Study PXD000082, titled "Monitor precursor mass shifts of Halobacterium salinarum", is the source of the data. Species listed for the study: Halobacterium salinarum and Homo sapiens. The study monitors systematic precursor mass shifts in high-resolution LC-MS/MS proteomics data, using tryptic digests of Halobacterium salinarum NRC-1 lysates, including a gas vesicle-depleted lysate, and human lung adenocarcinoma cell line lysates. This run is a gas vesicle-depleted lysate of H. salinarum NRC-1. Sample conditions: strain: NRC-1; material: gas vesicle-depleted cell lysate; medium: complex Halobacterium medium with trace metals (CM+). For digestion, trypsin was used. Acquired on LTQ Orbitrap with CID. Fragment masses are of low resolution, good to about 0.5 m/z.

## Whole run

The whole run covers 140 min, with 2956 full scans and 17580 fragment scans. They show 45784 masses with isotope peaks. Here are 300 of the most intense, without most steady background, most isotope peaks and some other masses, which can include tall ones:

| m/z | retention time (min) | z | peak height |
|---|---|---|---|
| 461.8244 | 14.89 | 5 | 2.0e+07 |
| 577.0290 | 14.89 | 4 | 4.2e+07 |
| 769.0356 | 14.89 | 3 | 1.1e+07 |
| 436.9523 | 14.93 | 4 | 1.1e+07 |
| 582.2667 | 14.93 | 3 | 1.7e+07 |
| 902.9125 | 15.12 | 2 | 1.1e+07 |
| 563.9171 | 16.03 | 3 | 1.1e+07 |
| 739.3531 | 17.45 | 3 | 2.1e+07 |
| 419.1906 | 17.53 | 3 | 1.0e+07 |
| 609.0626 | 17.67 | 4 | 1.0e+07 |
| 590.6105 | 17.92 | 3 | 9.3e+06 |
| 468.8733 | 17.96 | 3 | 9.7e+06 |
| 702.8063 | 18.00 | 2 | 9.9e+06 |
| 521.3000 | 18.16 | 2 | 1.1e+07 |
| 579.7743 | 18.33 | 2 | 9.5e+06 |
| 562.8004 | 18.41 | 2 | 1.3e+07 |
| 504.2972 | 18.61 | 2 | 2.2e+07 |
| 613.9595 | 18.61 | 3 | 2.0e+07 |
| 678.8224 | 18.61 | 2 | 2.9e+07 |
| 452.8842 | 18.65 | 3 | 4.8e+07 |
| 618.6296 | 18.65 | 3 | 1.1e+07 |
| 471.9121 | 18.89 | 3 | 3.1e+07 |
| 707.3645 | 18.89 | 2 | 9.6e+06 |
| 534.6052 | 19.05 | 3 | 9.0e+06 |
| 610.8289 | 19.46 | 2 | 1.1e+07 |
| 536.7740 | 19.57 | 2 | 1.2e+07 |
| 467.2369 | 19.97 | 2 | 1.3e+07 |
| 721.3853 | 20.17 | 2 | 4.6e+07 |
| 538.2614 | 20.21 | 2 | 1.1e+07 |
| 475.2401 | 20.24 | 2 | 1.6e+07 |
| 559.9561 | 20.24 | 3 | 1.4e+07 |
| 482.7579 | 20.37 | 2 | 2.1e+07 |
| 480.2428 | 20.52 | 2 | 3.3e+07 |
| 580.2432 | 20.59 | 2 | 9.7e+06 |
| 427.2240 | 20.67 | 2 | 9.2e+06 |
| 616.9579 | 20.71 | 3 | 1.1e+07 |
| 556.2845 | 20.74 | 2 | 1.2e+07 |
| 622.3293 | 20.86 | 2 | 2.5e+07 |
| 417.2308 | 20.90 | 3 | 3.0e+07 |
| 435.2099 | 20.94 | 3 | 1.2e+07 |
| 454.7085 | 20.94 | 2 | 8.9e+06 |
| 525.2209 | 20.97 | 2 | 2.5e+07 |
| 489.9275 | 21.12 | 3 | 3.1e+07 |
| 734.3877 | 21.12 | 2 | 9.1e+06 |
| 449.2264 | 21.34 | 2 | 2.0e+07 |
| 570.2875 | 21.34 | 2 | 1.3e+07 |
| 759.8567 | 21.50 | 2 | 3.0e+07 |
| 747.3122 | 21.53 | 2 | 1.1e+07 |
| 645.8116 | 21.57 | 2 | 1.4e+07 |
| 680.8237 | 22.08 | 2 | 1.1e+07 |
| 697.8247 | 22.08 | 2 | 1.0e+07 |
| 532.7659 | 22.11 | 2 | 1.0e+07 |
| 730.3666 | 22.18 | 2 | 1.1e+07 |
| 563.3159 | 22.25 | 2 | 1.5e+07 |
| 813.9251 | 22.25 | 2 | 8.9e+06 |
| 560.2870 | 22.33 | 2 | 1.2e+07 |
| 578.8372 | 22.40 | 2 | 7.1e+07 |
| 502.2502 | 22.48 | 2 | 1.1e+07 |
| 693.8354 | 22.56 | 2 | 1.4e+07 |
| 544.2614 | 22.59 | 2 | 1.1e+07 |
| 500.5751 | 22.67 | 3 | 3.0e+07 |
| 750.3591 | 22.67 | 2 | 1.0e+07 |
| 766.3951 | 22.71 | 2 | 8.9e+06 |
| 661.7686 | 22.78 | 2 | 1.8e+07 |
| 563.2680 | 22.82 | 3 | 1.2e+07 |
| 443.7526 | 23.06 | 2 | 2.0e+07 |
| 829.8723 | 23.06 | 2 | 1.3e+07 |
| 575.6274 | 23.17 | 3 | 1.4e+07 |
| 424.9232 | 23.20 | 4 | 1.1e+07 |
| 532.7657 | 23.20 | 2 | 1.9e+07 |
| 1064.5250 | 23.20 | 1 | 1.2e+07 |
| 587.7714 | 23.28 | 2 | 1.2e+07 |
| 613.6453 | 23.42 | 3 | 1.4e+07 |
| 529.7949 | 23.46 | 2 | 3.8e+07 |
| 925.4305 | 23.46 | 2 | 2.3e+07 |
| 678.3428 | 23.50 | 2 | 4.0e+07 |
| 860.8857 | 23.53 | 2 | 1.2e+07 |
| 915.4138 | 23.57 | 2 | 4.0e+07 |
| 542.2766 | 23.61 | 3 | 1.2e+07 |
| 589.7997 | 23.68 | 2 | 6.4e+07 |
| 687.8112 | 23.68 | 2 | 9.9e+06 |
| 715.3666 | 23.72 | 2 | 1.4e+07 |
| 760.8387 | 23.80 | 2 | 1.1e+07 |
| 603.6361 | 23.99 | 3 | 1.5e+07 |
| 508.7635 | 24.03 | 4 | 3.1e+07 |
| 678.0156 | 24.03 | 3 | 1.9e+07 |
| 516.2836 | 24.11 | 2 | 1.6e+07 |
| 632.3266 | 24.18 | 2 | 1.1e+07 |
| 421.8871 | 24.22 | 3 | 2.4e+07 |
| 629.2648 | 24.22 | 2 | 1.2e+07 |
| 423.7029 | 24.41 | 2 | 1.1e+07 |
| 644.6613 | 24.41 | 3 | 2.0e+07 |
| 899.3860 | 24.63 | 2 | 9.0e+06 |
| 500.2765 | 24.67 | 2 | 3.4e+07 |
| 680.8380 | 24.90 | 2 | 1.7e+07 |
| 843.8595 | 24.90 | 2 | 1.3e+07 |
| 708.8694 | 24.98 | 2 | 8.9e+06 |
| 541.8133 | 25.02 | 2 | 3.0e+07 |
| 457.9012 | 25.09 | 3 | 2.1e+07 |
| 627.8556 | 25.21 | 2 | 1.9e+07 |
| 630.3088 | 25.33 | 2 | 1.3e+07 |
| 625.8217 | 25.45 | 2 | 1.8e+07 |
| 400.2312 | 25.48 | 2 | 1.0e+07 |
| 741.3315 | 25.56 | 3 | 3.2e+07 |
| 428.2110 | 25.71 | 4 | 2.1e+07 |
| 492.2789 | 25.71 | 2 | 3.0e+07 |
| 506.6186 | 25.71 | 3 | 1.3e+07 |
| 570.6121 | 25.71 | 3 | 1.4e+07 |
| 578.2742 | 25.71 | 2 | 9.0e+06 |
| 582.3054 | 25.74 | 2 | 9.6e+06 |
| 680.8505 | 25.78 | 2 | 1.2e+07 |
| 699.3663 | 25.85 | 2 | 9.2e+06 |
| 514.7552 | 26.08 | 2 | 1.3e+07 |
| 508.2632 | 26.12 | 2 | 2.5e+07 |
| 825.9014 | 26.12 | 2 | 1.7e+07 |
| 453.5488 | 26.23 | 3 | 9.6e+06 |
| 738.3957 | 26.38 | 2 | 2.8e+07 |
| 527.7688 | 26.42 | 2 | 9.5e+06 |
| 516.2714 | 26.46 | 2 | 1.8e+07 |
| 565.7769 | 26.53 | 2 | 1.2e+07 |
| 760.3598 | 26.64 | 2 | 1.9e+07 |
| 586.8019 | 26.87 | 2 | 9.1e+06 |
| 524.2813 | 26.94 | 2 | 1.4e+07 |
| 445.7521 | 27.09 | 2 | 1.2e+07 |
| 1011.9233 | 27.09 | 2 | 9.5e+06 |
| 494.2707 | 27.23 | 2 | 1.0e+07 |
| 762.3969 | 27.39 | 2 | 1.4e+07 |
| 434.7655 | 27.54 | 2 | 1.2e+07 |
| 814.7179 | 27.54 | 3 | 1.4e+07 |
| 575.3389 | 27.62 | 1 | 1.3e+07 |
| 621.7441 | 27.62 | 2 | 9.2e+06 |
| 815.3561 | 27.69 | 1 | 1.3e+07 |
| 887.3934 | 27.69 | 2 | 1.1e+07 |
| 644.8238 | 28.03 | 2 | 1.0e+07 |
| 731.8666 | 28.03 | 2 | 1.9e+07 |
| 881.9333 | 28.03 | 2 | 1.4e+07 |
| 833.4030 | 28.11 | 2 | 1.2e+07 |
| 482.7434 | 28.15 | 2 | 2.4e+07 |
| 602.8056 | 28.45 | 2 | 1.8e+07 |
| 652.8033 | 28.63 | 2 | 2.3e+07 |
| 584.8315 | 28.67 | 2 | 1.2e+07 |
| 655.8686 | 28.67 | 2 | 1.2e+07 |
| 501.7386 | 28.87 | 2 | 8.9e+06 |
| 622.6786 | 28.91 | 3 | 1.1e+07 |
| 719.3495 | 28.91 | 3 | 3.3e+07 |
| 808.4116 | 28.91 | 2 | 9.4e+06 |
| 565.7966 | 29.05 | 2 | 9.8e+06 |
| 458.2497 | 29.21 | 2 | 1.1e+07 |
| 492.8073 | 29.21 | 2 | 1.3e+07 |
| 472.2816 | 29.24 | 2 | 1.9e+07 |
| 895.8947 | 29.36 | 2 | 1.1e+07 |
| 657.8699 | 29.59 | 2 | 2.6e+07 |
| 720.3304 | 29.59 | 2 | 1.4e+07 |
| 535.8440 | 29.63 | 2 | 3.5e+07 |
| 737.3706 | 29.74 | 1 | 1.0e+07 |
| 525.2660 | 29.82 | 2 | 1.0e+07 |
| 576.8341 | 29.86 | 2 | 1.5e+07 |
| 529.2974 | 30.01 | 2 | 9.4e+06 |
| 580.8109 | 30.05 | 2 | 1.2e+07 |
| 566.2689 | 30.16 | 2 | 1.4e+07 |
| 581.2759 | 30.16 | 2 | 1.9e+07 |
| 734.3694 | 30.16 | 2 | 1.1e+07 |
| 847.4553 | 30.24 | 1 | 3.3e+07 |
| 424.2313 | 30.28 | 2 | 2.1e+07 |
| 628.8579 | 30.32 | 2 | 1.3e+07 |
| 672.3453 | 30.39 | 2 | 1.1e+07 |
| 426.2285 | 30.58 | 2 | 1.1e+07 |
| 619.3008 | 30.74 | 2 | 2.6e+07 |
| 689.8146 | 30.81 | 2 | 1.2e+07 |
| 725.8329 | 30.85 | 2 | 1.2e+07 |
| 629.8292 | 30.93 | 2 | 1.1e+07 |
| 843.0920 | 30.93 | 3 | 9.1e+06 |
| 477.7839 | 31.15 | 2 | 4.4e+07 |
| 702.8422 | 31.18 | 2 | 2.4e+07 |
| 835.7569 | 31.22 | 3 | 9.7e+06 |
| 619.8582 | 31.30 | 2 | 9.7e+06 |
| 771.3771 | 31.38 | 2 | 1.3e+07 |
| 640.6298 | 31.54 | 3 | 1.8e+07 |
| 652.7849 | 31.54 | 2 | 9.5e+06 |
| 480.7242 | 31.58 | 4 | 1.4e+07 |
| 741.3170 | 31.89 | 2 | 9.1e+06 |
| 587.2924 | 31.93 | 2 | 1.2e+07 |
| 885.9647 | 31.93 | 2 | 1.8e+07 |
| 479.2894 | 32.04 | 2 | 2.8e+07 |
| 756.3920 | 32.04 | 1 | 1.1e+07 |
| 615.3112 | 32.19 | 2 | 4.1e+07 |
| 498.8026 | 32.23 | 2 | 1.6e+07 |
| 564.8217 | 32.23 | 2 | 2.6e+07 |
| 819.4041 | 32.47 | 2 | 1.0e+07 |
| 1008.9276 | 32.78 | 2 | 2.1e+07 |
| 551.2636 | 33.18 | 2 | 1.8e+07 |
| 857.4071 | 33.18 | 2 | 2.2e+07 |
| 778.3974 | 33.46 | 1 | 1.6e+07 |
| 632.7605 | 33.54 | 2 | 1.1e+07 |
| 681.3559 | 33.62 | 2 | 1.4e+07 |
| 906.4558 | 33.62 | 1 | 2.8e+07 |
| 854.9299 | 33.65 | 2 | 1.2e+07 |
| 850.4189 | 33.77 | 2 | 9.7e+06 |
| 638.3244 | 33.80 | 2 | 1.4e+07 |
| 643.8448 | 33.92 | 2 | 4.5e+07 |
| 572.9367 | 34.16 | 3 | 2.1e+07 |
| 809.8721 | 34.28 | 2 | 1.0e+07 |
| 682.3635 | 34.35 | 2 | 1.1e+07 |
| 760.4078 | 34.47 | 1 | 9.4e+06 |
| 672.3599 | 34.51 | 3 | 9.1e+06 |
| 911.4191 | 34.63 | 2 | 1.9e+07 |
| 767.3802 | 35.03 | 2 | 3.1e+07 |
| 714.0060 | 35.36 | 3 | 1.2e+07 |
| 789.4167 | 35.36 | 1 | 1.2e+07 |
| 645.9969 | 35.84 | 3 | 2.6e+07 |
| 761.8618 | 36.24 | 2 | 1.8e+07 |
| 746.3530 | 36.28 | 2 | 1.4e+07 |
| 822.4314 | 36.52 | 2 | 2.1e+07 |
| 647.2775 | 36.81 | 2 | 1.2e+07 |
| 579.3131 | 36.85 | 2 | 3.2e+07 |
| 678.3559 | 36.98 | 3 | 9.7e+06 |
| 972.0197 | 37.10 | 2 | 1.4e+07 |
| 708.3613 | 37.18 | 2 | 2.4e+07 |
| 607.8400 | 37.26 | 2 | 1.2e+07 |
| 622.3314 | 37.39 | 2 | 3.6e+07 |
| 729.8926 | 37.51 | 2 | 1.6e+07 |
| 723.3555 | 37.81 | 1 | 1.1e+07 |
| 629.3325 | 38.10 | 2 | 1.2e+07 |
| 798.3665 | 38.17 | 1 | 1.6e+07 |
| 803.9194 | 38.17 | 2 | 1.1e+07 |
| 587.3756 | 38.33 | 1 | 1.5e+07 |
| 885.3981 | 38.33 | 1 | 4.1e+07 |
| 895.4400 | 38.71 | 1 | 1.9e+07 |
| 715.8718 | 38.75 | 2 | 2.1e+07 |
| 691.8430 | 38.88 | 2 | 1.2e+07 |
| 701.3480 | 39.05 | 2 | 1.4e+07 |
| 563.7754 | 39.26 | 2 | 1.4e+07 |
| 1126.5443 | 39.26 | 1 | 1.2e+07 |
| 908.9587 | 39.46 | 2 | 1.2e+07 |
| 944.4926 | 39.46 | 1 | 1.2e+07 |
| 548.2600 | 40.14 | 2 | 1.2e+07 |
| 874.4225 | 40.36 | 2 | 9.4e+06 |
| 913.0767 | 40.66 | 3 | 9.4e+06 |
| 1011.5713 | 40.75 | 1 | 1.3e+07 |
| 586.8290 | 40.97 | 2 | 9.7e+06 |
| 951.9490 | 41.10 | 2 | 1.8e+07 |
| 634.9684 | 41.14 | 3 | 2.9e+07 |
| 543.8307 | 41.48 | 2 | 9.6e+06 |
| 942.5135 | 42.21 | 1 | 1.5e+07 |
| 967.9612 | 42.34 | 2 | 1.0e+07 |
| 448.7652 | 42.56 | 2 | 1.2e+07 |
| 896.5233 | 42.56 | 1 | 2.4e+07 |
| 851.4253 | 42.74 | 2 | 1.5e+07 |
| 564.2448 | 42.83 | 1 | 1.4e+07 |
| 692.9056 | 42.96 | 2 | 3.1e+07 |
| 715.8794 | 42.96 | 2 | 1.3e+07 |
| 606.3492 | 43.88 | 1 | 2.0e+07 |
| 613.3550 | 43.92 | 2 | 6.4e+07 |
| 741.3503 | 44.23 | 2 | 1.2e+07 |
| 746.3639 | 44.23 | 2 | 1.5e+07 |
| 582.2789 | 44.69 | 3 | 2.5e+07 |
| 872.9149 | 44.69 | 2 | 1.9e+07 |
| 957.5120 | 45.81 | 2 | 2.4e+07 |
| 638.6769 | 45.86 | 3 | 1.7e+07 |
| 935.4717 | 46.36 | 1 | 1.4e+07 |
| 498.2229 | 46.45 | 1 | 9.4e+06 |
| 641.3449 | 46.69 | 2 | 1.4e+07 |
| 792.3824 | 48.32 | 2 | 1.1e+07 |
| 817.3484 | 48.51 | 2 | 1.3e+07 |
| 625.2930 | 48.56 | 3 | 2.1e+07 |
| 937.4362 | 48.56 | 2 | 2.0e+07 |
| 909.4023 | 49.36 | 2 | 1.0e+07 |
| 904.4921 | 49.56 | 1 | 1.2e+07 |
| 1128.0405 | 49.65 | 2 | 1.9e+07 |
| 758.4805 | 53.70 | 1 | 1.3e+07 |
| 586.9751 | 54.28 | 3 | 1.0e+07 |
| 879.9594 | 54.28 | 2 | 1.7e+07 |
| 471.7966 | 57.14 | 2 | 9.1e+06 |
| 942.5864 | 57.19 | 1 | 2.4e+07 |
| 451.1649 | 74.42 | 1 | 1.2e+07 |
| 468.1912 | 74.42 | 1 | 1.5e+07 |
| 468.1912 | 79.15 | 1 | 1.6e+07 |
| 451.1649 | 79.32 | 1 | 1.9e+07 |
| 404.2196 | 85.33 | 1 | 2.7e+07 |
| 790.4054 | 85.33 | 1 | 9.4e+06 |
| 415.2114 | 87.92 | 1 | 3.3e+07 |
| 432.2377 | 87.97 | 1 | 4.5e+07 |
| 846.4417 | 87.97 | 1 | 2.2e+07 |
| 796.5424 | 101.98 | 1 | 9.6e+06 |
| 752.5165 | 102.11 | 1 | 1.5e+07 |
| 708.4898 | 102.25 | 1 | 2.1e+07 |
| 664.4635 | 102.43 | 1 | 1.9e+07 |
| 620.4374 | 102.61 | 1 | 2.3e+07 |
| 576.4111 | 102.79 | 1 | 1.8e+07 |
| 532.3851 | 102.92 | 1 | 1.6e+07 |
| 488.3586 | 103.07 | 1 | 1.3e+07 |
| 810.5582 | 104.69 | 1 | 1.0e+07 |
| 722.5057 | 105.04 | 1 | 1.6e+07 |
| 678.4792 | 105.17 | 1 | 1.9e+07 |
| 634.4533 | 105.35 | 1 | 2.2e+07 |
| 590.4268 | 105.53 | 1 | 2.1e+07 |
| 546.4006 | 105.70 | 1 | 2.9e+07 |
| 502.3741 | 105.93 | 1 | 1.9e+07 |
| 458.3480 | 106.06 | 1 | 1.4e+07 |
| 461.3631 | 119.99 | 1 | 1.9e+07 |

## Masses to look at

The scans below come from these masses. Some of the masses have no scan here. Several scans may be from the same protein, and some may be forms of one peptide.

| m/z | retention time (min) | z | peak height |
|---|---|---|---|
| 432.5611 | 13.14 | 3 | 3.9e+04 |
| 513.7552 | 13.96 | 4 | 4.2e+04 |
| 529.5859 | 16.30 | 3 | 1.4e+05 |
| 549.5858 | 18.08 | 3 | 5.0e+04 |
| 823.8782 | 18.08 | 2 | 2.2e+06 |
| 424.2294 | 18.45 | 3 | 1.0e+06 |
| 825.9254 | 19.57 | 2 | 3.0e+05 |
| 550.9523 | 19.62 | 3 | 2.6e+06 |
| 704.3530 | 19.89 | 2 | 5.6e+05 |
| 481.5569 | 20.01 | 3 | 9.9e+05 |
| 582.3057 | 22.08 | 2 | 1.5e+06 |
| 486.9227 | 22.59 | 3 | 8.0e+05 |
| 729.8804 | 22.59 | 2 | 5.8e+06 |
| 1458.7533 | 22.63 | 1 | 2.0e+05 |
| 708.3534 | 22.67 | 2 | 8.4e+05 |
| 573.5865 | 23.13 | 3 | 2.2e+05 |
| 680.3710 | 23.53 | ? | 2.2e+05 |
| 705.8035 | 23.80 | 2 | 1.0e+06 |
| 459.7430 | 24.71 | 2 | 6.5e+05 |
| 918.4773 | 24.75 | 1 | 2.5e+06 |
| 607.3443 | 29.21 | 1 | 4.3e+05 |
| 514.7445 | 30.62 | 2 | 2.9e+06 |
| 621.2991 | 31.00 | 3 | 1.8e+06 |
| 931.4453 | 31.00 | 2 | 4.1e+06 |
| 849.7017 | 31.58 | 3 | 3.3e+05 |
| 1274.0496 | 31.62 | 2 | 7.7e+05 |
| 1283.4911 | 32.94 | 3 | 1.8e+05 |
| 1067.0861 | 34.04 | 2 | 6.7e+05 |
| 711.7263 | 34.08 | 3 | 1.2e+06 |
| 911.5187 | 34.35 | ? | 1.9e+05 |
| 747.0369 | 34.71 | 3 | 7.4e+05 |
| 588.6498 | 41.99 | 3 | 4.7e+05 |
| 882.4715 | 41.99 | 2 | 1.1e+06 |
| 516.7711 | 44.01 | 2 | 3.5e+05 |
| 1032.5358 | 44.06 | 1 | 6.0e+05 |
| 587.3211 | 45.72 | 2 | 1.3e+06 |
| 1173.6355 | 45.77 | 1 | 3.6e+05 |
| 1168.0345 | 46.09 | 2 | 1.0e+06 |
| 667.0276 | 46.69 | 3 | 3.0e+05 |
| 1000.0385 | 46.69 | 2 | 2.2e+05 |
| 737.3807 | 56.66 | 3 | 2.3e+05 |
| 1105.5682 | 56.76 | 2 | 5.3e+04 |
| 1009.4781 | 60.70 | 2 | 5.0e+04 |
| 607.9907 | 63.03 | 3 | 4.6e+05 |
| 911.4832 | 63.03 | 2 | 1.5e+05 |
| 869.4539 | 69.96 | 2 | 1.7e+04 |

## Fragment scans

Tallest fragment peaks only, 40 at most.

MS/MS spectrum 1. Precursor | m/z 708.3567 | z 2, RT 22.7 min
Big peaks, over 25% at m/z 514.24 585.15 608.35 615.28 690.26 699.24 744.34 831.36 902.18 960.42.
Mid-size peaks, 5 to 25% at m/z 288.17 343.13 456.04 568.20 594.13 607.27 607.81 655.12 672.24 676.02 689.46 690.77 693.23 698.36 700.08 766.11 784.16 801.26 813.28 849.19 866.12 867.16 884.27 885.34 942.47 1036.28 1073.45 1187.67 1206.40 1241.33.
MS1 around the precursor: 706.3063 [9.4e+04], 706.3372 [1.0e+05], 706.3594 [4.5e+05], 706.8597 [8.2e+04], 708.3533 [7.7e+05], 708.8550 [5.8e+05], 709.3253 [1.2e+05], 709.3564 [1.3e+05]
Match: VENLESETPELR (prob. 99%)
Peaks accounted for: 514.24 y4 | 699.24 precursor-H2O²⁺ | 831.36 y7 | 960.42 y8 | 615.28 y5 | 902.18 b8 | 585.15 b5 | 744.34 y6 | 884.27 b8-H2O | 801.26 b7 | 1187.67 y10 | 456.04 b4 | 672.24 b6 | 813.28 y7-H2O | 942.47 y8-H2O | 594.13 y10²⁺ | 568.20 b5-NH3 | 1073.45 y9 | 288.17 y2 | 343.13 b3 | 655.12 b6-NH3

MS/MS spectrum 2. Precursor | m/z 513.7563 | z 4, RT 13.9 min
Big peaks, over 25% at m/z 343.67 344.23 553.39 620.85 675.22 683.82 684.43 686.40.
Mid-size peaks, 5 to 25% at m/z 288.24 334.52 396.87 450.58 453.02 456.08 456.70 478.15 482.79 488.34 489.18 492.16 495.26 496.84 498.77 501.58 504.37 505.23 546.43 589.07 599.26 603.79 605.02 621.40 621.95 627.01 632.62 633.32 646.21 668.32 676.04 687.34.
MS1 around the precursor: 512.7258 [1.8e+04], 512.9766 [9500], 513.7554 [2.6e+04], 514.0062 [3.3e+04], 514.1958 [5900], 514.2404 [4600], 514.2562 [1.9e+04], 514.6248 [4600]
Match: no peptide assigned

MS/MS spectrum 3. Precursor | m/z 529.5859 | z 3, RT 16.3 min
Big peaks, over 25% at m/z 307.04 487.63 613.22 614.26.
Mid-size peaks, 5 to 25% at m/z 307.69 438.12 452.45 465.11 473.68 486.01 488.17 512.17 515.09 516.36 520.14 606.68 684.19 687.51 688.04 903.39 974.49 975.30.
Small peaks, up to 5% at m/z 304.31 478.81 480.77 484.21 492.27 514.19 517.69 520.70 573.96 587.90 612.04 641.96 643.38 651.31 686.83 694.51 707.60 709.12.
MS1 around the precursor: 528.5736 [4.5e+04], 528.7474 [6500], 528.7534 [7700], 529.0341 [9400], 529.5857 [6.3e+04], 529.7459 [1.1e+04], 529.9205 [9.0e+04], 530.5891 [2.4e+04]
Match: KGDPVDQYAPPDER (prob. 90%)
Peaks accounted for: 613.22 y5 | 487.63 b9²⁺ | 307.04 b6²⁺ or y5²⁺ | 614.26 y5 isotope | 974.49 b9 | 452.45 b8²⁺ | 516.36 y4 | 903.39 b8 | 684.19 y6 | 304.31 y2

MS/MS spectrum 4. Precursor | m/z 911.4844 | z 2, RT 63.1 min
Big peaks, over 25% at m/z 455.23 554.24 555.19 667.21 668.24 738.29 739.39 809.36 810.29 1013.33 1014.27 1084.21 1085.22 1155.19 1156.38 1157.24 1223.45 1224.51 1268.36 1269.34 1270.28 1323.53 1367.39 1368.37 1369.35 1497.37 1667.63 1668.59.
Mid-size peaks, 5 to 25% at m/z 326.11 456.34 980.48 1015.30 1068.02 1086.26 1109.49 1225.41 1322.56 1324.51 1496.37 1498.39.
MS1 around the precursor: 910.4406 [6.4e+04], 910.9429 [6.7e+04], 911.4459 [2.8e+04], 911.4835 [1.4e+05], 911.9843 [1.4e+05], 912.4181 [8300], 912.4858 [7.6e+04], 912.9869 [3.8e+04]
Match: LDSALVDEAVAALVEGLH (prob. 99%)
Peaks accounted for: 738.29 y7 | 554.24 y5 | 1084.21 b11 | 667.21 y6 | 809.36 y8 | 1268.36 b13 | 455.23 y4 | 1223.45 y12 | 1367.39 b14 | 1013.33 b10 | 1155.19 b12 | 668.24 y6 isotope | 1322.56 y13 | 326.11 y3 | 1496.37 b15

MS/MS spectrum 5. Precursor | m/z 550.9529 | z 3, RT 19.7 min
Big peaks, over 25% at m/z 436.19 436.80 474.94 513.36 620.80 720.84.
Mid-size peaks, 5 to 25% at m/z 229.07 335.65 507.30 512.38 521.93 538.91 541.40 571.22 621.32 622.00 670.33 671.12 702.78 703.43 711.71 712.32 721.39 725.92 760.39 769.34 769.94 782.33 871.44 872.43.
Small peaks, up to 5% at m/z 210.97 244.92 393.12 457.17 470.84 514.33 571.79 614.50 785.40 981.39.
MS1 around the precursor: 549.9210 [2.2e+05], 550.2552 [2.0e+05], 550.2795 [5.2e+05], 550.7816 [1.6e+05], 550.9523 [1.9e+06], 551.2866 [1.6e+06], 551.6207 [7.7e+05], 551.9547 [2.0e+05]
Match: IPTVVVEGADGTEHAR (prob. 99%)
Peaks accounted for: 513.36 y15³⁺ | 620.80 y12²⁺ | 720.84 y14²⁺ | 769.34 y15²⁺ | 670.33 y6 | 521.93 y10²⁺ | 335.65 y6²⁺ | 571.22 y11²⁺ | 703.43 b14²⁺ | 512.38 y4 | 760.39 y15-H2O²⁺ | 229.07 y2-NH3 | 457.17 y9²⁺ | 210.97 b2 | 785.40 y7 | 981.39 b10

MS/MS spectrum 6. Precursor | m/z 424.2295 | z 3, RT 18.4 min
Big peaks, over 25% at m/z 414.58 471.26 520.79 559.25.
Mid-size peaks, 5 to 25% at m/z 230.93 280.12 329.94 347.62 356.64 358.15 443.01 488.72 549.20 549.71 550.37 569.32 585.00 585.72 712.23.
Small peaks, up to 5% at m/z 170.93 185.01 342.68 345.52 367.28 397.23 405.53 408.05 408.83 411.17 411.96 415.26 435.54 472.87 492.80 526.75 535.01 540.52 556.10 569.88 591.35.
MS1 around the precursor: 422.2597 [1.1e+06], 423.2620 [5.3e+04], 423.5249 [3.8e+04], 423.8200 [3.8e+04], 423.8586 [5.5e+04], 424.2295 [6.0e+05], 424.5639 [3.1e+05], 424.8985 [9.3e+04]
Match: DDVLLRPAESR (prob. 99%)
Peaks accounted for: 414.58 y7²⁺ | 471.26 y8²⁺ | 520.79 y9²⁺ | 559.25 y5 | 280.12 y5²⁺ | 356.64 b6²⁺ | 358.15 y6²⁺ | 329.94 b3 | 230.93 b2 | 443.01 b4 | 712.23 b6 | 556.10 b5

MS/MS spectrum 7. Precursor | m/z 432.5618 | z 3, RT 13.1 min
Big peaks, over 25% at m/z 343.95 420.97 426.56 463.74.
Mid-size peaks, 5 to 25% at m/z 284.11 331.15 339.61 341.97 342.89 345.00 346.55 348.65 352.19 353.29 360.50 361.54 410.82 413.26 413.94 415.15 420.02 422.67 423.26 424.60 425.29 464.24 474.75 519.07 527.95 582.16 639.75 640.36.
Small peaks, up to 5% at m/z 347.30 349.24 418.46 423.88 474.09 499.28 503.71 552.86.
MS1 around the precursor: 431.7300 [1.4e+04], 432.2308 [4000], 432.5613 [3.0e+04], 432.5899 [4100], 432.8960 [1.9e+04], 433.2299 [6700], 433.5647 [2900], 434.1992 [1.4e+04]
Match: QLQTEEHVGVR (prob. 99%)
Peaks accounted for: 426.56 precursor-H2O³⁺ | 463.74 y8²⁺ | 348.65 y6²⁺ | 413.26 y7²⁺ or y4-NH3 | 527.95 y9²⁺ | 331.15 y3 | 352.19 b3-H2O or y9³⁺ | 284.11 y5²⁺

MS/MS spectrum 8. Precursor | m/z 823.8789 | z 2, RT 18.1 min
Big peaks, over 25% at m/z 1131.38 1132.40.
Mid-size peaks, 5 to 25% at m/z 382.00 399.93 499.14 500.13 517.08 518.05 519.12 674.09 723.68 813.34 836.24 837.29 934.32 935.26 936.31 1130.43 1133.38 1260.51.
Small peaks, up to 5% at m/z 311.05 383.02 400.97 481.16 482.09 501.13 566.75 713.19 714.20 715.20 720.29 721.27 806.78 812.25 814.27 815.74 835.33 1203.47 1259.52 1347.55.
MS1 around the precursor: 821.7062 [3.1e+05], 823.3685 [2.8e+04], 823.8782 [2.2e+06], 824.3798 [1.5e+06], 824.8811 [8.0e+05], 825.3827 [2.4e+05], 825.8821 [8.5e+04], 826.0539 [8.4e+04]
Match: SDVSGAPVVDDDDTVR (prob. 90%)
Peaks accounted for: 1130.43 y10 | 517.08 b6 | 499.14 b6-H2O | 934.32 y8 | 812.25 b9 | 835.33 y7 | 720.29 y6 | 713.19 b8

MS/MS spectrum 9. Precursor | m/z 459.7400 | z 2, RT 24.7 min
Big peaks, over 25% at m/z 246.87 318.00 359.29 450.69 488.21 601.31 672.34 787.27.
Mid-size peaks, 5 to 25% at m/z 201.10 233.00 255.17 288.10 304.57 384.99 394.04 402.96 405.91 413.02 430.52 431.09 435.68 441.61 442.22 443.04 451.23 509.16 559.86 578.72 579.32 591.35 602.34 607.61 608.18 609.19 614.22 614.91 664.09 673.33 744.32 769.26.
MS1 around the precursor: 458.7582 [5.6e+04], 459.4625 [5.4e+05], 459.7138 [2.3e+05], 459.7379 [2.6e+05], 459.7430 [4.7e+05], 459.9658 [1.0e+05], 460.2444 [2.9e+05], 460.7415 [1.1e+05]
Match: MDAIEALR (prob. 99%)
Peaks accounted for: 488.21 y4 | 672.34 y6 | 787.27 y7 | 450.69 precursor-H2O²⁺ | 601.31 y5 | 246.87 b2 | 318.00 b3 | 359.29 y3 | 431.09 b4 | 413.02 b4-H2O | 288.10 y2 | 673.33 y6 isotope | 394.04 y7²⁺ | 769.26 y7-H2O | 744.32 b7 | 602.34 y5 isotope

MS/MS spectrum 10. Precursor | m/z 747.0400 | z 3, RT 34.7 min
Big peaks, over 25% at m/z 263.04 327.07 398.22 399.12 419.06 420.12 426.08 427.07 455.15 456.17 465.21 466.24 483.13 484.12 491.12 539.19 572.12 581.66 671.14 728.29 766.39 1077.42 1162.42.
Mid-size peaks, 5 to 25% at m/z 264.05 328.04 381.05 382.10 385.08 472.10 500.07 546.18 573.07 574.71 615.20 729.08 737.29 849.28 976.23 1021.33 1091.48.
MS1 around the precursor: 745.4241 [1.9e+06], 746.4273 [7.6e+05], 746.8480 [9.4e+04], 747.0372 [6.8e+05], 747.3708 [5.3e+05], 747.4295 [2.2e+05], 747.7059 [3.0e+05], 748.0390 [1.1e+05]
Match: AHVNQIGEIEAPDVSFEDIR (prob. 90%)
Peaks accounted for: 1077.42 y9 | 581.66 b11²⁺ | 728.29 b14-H2O²⁺ | 539.19 y9²⁺ | 1162.42 b11 | 766.39 y6 | 849.28 b8 | 737.29 b14²⁺ | 976.23 b18²⁺ | 385.08 y3-H2O | 574.71 y10²⁺ | 546.18 b10²⁺ | 1091.48 b10

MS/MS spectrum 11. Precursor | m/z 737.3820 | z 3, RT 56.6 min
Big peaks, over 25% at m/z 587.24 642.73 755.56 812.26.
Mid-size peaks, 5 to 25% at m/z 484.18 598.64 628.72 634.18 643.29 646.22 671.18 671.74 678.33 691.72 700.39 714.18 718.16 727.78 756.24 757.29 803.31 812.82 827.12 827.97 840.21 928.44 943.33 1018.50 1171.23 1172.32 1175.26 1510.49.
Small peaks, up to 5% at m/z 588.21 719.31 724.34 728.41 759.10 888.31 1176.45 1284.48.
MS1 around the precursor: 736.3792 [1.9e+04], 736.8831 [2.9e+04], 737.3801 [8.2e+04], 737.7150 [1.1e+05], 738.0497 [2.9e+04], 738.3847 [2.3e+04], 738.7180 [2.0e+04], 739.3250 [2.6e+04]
Match: DPSALVDAATAALADAGLPTDVR (prob. 90%)
Peaks accounted for: 812.26 b18²⁺ | 587.24 y5 | 757.29 y7 | 634.18 b14²⁺ | 700.39 y6 | 691.72 b15²⁺ | 598.64 b13²⁺ | 718.16 b16-H2O²⁺ | 484.18 b5 | 1018.50 b22²⁺ | 840.21 b9 | 943.33 y9 | 803.31 b18-H2O²⁺ | 1510.49 b17 | 588.21 y5 isotope

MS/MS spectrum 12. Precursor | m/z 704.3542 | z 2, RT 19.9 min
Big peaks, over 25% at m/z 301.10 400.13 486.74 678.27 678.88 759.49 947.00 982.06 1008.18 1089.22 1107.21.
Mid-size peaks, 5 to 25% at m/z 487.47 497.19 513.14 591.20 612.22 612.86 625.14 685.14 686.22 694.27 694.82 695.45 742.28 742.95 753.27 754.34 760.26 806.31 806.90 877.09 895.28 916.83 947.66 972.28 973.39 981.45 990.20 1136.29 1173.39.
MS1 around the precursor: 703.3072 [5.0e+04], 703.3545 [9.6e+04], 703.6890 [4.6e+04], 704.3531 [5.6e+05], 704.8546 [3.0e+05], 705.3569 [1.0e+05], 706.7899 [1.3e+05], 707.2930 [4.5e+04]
Match: YASEDETVIVPGK (prob. 99%)
Peaks accounted for: 1107.21 b10 | 301.10 y3 | 1089.22 b10-H2O | 400.13 y4 | 1008.18 b9 | 990.20 b9-H2O | 1173.39 y11 | 695.45 precursor-H2O²⁺ | 513.14 y5 | 895.28 b8 | 612.22 y6 | 877.09 b8-H2O

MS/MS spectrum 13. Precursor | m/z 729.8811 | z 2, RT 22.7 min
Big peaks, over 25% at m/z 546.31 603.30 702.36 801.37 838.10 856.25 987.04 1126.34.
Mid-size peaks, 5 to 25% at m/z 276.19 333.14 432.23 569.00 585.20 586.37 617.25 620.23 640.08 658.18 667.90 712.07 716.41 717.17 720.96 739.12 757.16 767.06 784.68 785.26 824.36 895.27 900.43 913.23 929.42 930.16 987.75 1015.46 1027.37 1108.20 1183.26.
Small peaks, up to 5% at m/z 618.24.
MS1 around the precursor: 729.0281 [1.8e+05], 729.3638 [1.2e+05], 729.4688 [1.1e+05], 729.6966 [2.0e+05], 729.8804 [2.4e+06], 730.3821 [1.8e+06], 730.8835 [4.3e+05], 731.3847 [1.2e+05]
Match: ASVDADVVVGNVGTR (prob. 99%)
Peaks accounted for: 603.30 y6 | 702.36 y7 | 801.37 y8 | 546.31 y5 | 856.25 b9 | 1126.34 b12 | 640.08 b7-H2O | 333.14 y3 | 720.96 precursor-H2O²⁺ | 913.23 b10 | 757.16 b8 | 658.18 b7 | 432.23 y4 | 900.43 y9 | 1015.46 y10 | 1027.37 b11 | 895.27 b10-H2O | 276.19 y2 | 585.20 y6-H2O

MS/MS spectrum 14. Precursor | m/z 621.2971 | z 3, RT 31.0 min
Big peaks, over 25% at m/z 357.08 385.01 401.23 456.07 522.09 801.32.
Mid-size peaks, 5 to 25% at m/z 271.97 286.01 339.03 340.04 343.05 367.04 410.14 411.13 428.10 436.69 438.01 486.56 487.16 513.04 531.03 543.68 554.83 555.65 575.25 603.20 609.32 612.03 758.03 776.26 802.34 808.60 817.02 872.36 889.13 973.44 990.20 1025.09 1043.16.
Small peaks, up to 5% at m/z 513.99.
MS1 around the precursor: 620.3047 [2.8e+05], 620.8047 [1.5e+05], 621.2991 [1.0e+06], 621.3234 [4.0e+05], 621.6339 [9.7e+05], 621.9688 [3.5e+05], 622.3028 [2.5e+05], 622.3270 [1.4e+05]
Match: EAMTDEVITAPEDITAR (prob. 90%)
Peaks accounted for: 801.32 y7 | 522.09 b10-H2O²⁺ | 401.23 y7²⁺ | 428.10 y8-NH3²⁺ or y8-H2O²⁺ | 531.03 b10²⁺ or b5-NH3 | 339.03 b6²⁺ | 973.44 y9 | 802.34 y7 isotope | 889.13 b8 | 543.68 y10²⁺ | 436.69 y8²⁺ | 990.20 b9 | 872.36 y8 | 776.26 b7 | 575.25 y5

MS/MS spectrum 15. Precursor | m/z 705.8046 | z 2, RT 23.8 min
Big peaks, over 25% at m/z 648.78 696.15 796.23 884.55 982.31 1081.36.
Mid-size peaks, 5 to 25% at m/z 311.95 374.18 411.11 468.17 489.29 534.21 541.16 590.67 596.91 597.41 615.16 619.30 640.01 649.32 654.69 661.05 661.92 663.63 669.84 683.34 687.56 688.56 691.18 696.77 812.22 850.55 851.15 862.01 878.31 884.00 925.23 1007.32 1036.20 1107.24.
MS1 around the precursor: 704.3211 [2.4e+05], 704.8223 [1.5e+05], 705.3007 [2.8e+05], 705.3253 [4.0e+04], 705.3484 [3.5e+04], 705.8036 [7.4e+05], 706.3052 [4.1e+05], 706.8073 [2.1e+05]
Match: ETVVGEFDDDER (prob. 99%)
Peaks accounted for: 982.31 y8 | 796.23 y6 | 1081.36 y9 | 696.77 precursor-H2O²⁺ | 649.32 y5 | 541.16 y9²⁺ | 925.23 y7 | 411.11 b4-H2O | 1107.24 b10 | 534.21 y4 | 311.95 b3-H2O | 590.67 y10²⁺ | 468.17 b5-H2O | 615.16 b6

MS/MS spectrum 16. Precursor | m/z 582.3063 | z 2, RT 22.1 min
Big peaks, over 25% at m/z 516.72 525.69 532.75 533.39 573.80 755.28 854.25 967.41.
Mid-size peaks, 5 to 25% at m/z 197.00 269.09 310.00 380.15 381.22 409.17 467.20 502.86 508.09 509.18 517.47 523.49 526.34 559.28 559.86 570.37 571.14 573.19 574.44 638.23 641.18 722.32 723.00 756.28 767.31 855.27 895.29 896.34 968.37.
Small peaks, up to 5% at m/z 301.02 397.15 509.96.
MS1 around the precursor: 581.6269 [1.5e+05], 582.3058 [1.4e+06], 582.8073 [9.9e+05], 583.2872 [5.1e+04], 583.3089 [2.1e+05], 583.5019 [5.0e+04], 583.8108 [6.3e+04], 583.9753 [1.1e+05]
Match: VPIVNDEQHL (prob. 99%)
Peaks accounted for: 532.75 y9²⁺ | 516.72 b9²⁺ | 755.28 y6 | 854.25 y7 | 967.41 y8 | 573.19 precursor-H2O²⁺ | 526.34 y4 | 855.27 y7 isotope | 895.29 b8 | 756.28 y6 isotope | 310.00 b3 | 509.18 y4-NH3 | 968.37 y8 isotope | 767.31 b7 | 638.23 b6 | 641.18 y5 | 409.17 b4 | 381.22 a4 | 269.09 y2 | 896.34 b8 isotope | 380.15 y3-NH3 | 197.00 b2 | 397.15 y3

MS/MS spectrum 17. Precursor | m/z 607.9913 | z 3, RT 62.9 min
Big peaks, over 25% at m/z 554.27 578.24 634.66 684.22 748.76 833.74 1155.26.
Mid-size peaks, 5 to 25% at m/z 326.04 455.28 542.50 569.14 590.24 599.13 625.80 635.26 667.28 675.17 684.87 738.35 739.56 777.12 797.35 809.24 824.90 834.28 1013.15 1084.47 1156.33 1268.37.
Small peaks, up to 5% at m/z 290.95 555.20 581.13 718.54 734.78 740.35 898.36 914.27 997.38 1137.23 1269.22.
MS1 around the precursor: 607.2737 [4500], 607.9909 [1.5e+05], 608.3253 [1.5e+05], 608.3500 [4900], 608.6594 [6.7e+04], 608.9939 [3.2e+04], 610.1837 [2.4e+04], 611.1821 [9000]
The same neutral mass as scan 4, in a different charge state and at about the same time. The peaks in common include scan 4's b11, b12, b13, y3, y5, y6, y7 and y8.
Match: LDSALVDEAVAALVEGLH (prob. 99%)
Peaks accounted for: 748.76 b15²⁺ | 684.22 b14²⁺ | 634.66 b13²⁺ | 554.27 y5 | 833.74 b17²⁺ | 578.24 b12²⁺ | 1155.26 b12 | 326.04 y3 | 667.28 y6 | 777.12 b16²⁺ | 1156.33 b12 isotope | 599.13 b6 | 809.24 y8 | 542.50 b11²⁺ | 1084.47 b11 | 738.35 y7 | 569.14 b12-H2O²⁺ | 625.80 b13-H2O²⁺ | 1268.37 b13 | 675.17 b14-H2O²⁺ | 797.35 y16²⁺ | 824.90 b17-H2O²⁺ | 1269.22 b13 isotope | 718.54 y14²⁺ | 914.27 b9 | 581.13 b6-H2O | 555.20 y5 isotope

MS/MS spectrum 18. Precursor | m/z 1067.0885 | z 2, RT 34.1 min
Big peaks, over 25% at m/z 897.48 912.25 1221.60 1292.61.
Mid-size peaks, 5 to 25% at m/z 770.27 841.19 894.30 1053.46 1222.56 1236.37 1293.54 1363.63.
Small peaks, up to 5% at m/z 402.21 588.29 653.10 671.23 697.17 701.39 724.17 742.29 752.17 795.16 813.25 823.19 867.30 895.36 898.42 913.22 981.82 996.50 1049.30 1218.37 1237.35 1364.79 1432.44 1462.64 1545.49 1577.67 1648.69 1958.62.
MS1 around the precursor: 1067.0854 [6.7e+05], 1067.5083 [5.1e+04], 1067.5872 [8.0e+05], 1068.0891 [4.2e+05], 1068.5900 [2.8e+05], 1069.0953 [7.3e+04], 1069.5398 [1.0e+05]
Match: AVSQVADVAAPAGVPVIADGGIR (prob. 99%)
Peaks accounted for: 1221.60 y13 | 912.25 b10 | 1292.61 y14 | 897.48 y9 | 1236.37 b14 | 841.19 b9 | 1363.63 y15 | 1222.56 y13 isotope | 894.30 b10-H2O | 1053.46 y11 | 770.27 b8 | 1293.54 y14 isotope | 813.25 a9 | 823.19 b9-H2O | 1237.35 b14 isotope | 701.39 y7 | 1545.49 b17 | 752.17 b8-H2O | 898.42 y9 isotope | 913.22 b10 isotope | 1364.79 y15 isotope | 996.50 y10 | 742.29 a8 | 588.29 y6 | 1462.64 y16 | 653.10 b7-H2O | 1432.44 b16 | 1577.67 y17 | 671.23 b7 | 402.21 y4 | 1648.69 y18

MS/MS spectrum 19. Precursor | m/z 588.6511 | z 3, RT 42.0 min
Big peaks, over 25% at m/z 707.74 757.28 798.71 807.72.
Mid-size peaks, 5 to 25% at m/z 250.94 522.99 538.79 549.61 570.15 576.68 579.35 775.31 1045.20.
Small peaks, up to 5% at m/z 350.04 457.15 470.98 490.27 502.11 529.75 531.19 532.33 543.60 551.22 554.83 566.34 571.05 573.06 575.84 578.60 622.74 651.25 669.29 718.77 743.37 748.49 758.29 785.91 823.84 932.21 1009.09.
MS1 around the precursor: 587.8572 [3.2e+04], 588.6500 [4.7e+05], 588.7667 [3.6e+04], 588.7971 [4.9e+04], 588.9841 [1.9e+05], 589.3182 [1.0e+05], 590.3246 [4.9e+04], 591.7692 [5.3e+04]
Match: VPIVNDEQHLVGLVTM (prob. 90%)
Peaks accounted for: 807.72 b15²⁺ | 757.28 b14²⁺ | 707.74 b13²⁺ | 798.71 b15-H2O²⁺ | 775.31 y14-H2O²⁺ | 522.99 b5 | 250.94 y2 | 622.74 b11²⁺ | 350.04 y3 | 651.25 b12²⁺ | 502.11 y5-H2O

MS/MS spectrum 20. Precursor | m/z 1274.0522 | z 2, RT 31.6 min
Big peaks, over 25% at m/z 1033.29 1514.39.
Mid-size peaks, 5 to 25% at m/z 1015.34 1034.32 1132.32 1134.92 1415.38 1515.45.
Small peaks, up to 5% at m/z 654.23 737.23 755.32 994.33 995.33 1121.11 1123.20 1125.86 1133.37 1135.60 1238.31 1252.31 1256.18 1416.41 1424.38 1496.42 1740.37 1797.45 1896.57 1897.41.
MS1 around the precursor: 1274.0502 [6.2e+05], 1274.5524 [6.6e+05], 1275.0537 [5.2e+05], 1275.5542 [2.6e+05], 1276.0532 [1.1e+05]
Match: YLKDDDEDEEYVPEGVEAATPY (prob. 90%)
Peaks accounted for: 1514.39 b12 | 1033.29 y10 | 1515.45 b12 isotope | 1415.38 b11 | 1134.92 b20²⁺ | 1034.32 y10 isotope | 1132.32 y11 | 1015.34 y10-H2O | 1125.86 b20-H2O²⁺ | 1252.31 b10 | 1496.42 b12-H2O | 1896.57 b16 | 1416.41 b11 isotope | 1135.60 y20²⁺ | 1740.37 b14 | 1123.20 b9 | 1133.37 y11 isotope | 1897.41 b16 isotope

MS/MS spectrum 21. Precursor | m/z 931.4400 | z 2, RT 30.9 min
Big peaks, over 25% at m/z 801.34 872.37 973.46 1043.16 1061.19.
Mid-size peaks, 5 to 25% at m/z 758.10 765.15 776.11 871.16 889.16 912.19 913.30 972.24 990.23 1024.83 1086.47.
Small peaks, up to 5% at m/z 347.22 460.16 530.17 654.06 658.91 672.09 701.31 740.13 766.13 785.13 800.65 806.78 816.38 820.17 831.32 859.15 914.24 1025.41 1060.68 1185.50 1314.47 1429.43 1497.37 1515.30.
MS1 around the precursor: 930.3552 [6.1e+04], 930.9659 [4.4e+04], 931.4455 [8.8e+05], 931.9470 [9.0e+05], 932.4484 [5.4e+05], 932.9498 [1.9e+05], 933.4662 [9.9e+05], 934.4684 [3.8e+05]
Same neutral mass as scan 14, in a different charge state and at about the same time. Shared peaks include that scan's b7, b8, b9, y7, y8 and y9.
Match: EAMTDEVITAPEDITAR (prob. 90%)
Peaks accounted for: 801.34 y7 | 872.37 y8 | 973.46 y9 | 1043.16 b10-H2O | 1061.19 b10 | 1086.47 y10 | 889.16 b8 | 990.23 b9 | 972.24 b9-H2O | 871.16 b8-H2O | 776.11 b7 | 758.10 b7-H2O | 1185.50 y11 | 1515.30 b14 | 658.91 b6-H2O | 831.32 y15²⁺ | 347.22 y3 | 1497.37 b14-H2O | 1314.47 y12 | 530.17 b5-H2O | 460.16 y4

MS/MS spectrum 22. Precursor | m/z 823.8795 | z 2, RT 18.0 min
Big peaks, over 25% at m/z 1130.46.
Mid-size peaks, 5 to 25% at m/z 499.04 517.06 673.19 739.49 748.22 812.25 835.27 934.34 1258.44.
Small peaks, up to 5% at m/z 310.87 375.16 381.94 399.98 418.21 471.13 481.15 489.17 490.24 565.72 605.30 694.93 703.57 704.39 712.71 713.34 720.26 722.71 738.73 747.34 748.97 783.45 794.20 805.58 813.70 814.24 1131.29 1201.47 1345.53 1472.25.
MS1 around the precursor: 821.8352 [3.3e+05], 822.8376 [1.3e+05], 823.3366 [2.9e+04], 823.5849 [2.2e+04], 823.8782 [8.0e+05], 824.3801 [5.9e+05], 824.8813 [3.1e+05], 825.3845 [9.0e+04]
Same precursor as scan 8 and at about the same time. Recurring here: scan 8's b6, b8, b9, y6, y7, y8 and y10.
Match: SDVSGAPVVDDDDTVR (prob. 99%)
Peaks accounted for: 1130.46 y10 | 517.06 b6 | 499.04 b6-H2O | 934.34 y8 | 673.19 y13²⁺ | 835.27 y7 | 812.25 b9 | 1258.44 y12 | 713.34 b8 | 720.26 y6 | 722.71 y14²⁺ | 1201.47 y11 | 794.20 b9-H2O | 1131.29 y10 isotope | 565.72 y10²⁺ | 489.17 a6 | 605.30 y5 | 375.16 y3

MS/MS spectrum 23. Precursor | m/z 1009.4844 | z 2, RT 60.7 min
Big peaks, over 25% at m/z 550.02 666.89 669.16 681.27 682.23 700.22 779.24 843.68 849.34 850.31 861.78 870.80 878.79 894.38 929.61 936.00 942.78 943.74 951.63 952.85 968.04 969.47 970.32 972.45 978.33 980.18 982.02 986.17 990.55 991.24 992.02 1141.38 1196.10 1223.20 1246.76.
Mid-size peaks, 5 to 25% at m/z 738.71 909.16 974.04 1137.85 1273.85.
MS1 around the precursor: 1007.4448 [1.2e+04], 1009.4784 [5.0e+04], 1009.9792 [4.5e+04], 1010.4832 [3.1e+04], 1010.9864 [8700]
Match: no reliable match

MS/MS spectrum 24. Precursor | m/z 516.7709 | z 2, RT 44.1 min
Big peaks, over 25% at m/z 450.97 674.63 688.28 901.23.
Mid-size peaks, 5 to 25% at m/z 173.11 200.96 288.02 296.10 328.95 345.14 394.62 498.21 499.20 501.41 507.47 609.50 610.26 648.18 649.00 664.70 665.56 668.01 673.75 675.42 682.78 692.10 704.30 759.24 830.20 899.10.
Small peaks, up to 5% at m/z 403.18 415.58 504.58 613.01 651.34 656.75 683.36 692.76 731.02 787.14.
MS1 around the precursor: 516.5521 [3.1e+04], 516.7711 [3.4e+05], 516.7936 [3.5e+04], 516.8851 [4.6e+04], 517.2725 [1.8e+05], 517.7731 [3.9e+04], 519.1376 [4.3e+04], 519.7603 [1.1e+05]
Match: SQLPDFAAAL (prob. 98%)
Peaks accounted for: 688.28 b6 | 901.23 b9 | 830.20 b8 | 507.47 precursor-H2O²⁺ | 704.30 y7 | 759.24 b7 | 328.95 b3 | 345.14 y4

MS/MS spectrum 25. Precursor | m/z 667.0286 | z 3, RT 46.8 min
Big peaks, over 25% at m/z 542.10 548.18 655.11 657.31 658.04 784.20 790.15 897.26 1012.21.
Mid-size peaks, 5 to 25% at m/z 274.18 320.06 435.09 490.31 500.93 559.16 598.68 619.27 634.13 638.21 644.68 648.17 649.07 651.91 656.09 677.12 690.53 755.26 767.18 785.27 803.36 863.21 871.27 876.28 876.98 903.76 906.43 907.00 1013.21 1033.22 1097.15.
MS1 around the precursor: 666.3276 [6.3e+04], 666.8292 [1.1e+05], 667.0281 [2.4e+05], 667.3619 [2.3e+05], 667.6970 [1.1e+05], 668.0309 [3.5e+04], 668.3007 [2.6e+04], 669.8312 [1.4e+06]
Match: VLVGIGGADDSLVALEESVR (prob. 90%)
Peaks accounted for: 658.04 y12-H2O²⁺ | 619.27 y5 | 755.26 b16²⁺ | 598.68 b13²⁺ | 490.31 y4 | 803.36 y7 | 274.18 y2

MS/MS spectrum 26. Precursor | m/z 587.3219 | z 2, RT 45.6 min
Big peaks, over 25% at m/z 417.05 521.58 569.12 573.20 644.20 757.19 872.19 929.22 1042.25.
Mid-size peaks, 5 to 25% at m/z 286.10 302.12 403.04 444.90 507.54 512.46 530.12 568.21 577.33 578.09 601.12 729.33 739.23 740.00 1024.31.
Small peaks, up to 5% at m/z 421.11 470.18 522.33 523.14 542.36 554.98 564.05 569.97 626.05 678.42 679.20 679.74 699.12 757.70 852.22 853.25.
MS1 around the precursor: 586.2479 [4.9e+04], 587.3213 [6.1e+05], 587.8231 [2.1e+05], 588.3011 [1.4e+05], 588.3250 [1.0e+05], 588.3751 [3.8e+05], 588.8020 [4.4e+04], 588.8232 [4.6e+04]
Match: LTTEQALDGLL (prob. 99%)
Peaks accounted for: 1042.25 b10 | 757.19 b7 | 929.22 b9 | 872.19 b8 | 417.05 y4 | 644.20 b6 | 573.20 b5 | 601.12 y6 | 530.12 y5 | 578.09 precursor-H2O²⁺ | 729.33 y7 | 739.23 b7-H2O | 1024.31 b10-H2O | 444.90 b4 | 302.12 y3 | 626.05 b6-H2O | 554.98 b5-H2O

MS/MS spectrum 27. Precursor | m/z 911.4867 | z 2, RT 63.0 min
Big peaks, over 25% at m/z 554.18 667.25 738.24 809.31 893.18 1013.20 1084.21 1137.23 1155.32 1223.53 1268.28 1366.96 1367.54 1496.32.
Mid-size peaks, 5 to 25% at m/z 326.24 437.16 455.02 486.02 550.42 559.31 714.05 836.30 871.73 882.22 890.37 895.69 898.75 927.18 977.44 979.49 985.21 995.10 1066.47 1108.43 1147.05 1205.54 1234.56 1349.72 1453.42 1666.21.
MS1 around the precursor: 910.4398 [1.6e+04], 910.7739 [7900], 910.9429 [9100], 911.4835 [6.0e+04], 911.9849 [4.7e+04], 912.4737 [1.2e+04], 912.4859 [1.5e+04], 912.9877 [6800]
The same precursor as scan 4 and at about the same time. Recurring here: that scan's b14, y3, y4, y5, y6, y7, y8 and y12.
Match: LDSALVDEAVAALVEGLH (prob. 99%)
Peaks accounted for: 809.31 y8 | 667.25 y6 | 1155.32 b12 | 1268.28 b13 | 1013.20 b10 | 1084.21 b11 | 738.24 y7 | 554.18 y5 | 1223.53 y12 | 1137.23 b12-H2O | 1367.54 b14 | 455.02 y4 | 1108.43 y11 | 326.24 y3 | 1066.47 b11-H2O | 979.49 y10 | 714.05 b7 | 890.37 y9-H2O | 437.16 y4-H2O | 1349.72 b14-H2O | 1205.54 y12-H2O

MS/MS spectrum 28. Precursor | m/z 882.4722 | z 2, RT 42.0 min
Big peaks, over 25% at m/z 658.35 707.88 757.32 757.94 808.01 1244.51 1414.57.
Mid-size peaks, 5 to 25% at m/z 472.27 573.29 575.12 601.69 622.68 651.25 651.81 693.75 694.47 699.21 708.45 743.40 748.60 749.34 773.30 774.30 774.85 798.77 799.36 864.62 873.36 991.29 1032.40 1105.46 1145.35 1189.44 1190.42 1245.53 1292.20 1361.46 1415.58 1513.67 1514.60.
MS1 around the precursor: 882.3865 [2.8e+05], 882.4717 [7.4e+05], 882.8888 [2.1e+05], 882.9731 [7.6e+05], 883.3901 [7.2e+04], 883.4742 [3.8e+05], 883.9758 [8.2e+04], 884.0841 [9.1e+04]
Same neutral mass as scan 19, at another charge and at about the same time. Recurring here: that scan's b11²⁺, b12²⁺, b13²⁺, b14²⁺ and b15²⁺.
Match: VPIVNDEQHLVGLVTM (prob. 75%)
Peaks accounted for: 707.88 b13²⁺ | 757.32 b14²⁺ | 1244.51 b11 | 1414.57 b13 | 808.01 b15²⁺ | 1245.53 b11 isotope | 1415.58 b13 isotope | 651.25 b12²⁺ | 1145.35 b10 | 622.68 b11²⁺ | 1513.67 b14 | 873.36 precursor-H2O²⁺ | 749.34 b7-H2O | 1514.60 b14 isotope | 573.29 b10²⁺ | 1032.40 b9

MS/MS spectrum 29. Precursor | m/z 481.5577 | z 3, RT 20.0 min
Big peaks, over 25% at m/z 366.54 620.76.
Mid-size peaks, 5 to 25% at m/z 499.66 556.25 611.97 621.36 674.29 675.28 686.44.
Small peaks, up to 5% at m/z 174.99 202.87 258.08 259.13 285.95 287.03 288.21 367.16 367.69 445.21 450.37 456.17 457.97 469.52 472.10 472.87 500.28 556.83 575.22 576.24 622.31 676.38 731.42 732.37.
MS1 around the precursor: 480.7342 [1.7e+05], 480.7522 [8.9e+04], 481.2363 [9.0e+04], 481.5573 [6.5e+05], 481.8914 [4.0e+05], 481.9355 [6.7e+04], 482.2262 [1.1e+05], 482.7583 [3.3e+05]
Match: AMEIVHDDDELR (prob. 99%)
Peaks accounted for: 620.76 y10²⁺ | 611.97 y10-H2O²⁺ | 556.25 y9²⁺ | 499.66 y8²⁺ | 686.44 y11²⁺ | 202.87 b2 | 450.37 y7²⁺

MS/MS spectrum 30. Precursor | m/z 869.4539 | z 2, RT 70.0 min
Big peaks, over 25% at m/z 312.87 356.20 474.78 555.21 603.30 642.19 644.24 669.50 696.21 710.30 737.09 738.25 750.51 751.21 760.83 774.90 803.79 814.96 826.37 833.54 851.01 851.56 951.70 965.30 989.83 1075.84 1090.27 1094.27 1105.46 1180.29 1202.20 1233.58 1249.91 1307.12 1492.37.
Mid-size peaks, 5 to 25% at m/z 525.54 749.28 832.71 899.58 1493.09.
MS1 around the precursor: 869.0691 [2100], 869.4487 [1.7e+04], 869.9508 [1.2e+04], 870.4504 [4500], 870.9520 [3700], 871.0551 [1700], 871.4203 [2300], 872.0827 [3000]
Match: no reliable match

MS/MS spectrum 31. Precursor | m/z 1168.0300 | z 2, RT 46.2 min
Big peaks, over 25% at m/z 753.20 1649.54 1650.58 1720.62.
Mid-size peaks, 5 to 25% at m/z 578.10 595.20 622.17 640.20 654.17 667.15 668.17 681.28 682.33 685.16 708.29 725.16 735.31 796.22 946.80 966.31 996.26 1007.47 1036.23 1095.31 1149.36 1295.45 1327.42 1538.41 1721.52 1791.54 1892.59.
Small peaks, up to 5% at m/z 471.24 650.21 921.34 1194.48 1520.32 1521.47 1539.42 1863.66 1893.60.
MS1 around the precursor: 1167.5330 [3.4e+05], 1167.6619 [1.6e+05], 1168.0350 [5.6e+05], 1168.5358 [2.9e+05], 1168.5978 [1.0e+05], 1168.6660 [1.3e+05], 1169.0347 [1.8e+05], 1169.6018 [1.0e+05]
Match: ENVVTAAPEQTVEAVDEMMDR via the M+1 peak (prob. 95%)
Peaks accounted for: 1649.54 y14 | 1650.58 y14 isotope | 1720.62 y15 | 796.22 y6 | 1095.31 y9 | 1721.52 y15 isotope | 1538.41 b15 | 668.17 b7-NH3 | 685.16 b7 | 966.31 y8 | 667.15 b7-H2O | 1791.54 y16 | 1892.59 y17 | 946.80 y17²⁺ | 1295.45 y11 | 681.28 y5 | 996.26 y18²⁺ | 1194.48 y10 | 1893.60 y17 isotope | 1539.42 b15 isotope

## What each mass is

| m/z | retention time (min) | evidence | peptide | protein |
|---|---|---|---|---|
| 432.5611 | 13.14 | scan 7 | QLQTEEHVGVR | OE_2401F |
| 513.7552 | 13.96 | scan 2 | no label | - |
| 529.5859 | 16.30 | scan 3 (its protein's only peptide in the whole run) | KGDPVDQYAPPDER | Vng6128h (O51995) (rests on one peptide) |
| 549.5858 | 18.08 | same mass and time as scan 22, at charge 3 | SDVSGAPVVDDDDTVR | guaB |
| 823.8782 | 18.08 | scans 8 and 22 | SDVSGAPVVDDDDTVR | guaB |
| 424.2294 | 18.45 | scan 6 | DDVLLRPAESR | guaB |
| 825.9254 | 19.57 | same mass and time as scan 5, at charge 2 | IPTVVVEGADGTEHAR | trxA5 |
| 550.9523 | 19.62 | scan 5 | IPTVVVEGADGTEHAR | trxA5 |
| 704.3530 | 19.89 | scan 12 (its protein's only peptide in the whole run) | YASEDETVIVPGK | rpl18e (rests on one peptide) |
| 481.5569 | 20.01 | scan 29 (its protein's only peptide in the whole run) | AMEIVHDDDELR | carB (rests on one peptide) |
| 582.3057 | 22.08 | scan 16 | VPIVNDEQHL | guaB |
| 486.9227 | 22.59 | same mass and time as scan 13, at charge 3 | ASVDADVVVGNVGTR | guaB |
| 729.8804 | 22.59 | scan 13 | ASVDADVVVGNVGTR | guaB |
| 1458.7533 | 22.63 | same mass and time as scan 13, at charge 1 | ASVDADVVVGNVGTR | guaB |
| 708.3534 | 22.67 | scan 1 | VENLESETPELR | OE_2401F |
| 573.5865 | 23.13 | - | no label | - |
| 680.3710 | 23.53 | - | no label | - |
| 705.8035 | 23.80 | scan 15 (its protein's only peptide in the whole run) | ETVVGEFDDDER | Probable ferredoxin (4Fe-4S) (Q9HPM8) (rests on one peptide) |
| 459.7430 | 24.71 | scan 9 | MDAIEALR | OE_2401F |
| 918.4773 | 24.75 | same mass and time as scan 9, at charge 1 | MDAIEALR | OE_2401F |
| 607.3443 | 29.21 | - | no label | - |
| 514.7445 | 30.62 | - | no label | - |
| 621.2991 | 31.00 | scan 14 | EAMTDEVITAPEDITAR | guaB |
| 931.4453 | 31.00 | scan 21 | EAMTDEVITAPEDITAR | guaB |
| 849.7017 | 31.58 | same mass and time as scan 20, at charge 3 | YLKDDDEDEEYVPEGVEAATPY | guaB |
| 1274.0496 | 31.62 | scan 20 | YLKDDDEDEEYVPEGVEAATPY | guaB |
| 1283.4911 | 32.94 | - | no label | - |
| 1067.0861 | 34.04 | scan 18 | AVSQVADVAAPAGVPVIADGGIR | guaB |
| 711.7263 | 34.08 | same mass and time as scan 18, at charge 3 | AVSQVADVAAPAGVPVIADGGIR | guaB |
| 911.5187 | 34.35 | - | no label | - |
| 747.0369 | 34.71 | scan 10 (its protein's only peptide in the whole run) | AHVNQIGEIEAPDVSFEDIR | aroC (rests on one peptide) |
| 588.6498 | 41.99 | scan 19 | VPIVNDEQHLVGLVTM | guaB |
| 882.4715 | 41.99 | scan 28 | VPIVNDEQHLVGLVTM (uncertain) | guaB, if the peptide is right |
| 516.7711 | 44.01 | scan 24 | SQLPDFAAAL | trxA5 |
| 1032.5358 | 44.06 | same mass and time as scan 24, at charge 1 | SQLPDFAAAL | trxA5 |
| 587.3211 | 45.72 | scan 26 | LTTEQALDGLL | OE_2401F |
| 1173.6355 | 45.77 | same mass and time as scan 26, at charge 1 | LTTEQALDGLL | OE_2401F |
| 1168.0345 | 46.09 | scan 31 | ENVVTAAPEQTVEAVDEMMDR via the M+1 peak | guaB |
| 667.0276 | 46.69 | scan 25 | VLVGIGGADDSLVALEESVR | UspA domain-containing protein (Q9HMI7) |
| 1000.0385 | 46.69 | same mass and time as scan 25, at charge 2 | VLVGIGGADDSLVALEESVR | UspA domain-containing protein (Q9HMI7) |
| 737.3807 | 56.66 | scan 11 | DPSALVDAATAALADAGLPTDVR | UspA domain-containing protein (Q9HMI7) |
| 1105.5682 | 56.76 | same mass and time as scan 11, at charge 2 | DPSALVDAATAALADAGLPTDVR | UspA domain-containing protein (Q9HMI7) |
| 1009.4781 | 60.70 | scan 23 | no label | - |
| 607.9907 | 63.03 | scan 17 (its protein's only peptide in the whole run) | LDSALVDEAVAALVEGLH | PemK family protein (A0A510N520) (rests on one peptide) |
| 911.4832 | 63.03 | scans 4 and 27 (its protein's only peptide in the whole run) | LDSALVDEAVAALVEGLH | PemK family protein (A0A510N520) (rests on one peptide) |
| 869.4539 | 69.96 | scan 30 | no label | - |

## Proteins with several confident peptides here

- Scans 1, 7, 9 and 26: 4 peptides of HEAT repeat-containing taxis protein OE_2401F (OE_2401F, B0R4J2). These scans cover residues 100-111, 133-143, 184-194 and 309-316 of its 406 residues.
- Scans 5 and 24: 2 peptides of Thioredoxin (trxA5, A0A510N6K4). These scans cover residues 46-55 and 87-102 of its 121 residues.
- Scans 6, 8, 13, 14, 16, 18, 19, 20, 21, 22 and 31: 9 peptides of Inosine-5'-monophosphate dehydrogenase (guaB, Q9HQU4). These scans cover residues 24-34, 109-145, 167-183, 197-212, 278-292, 330-352 and 412-433 of its 499 residues. Scan 28 may belong here too.
- Scans 11 and 25: 2 peptides of UspA domain-containing protein (VNG_2523H, Q9HMI7). These scans cover residues 11-30 and 52-74 of its 134 residues.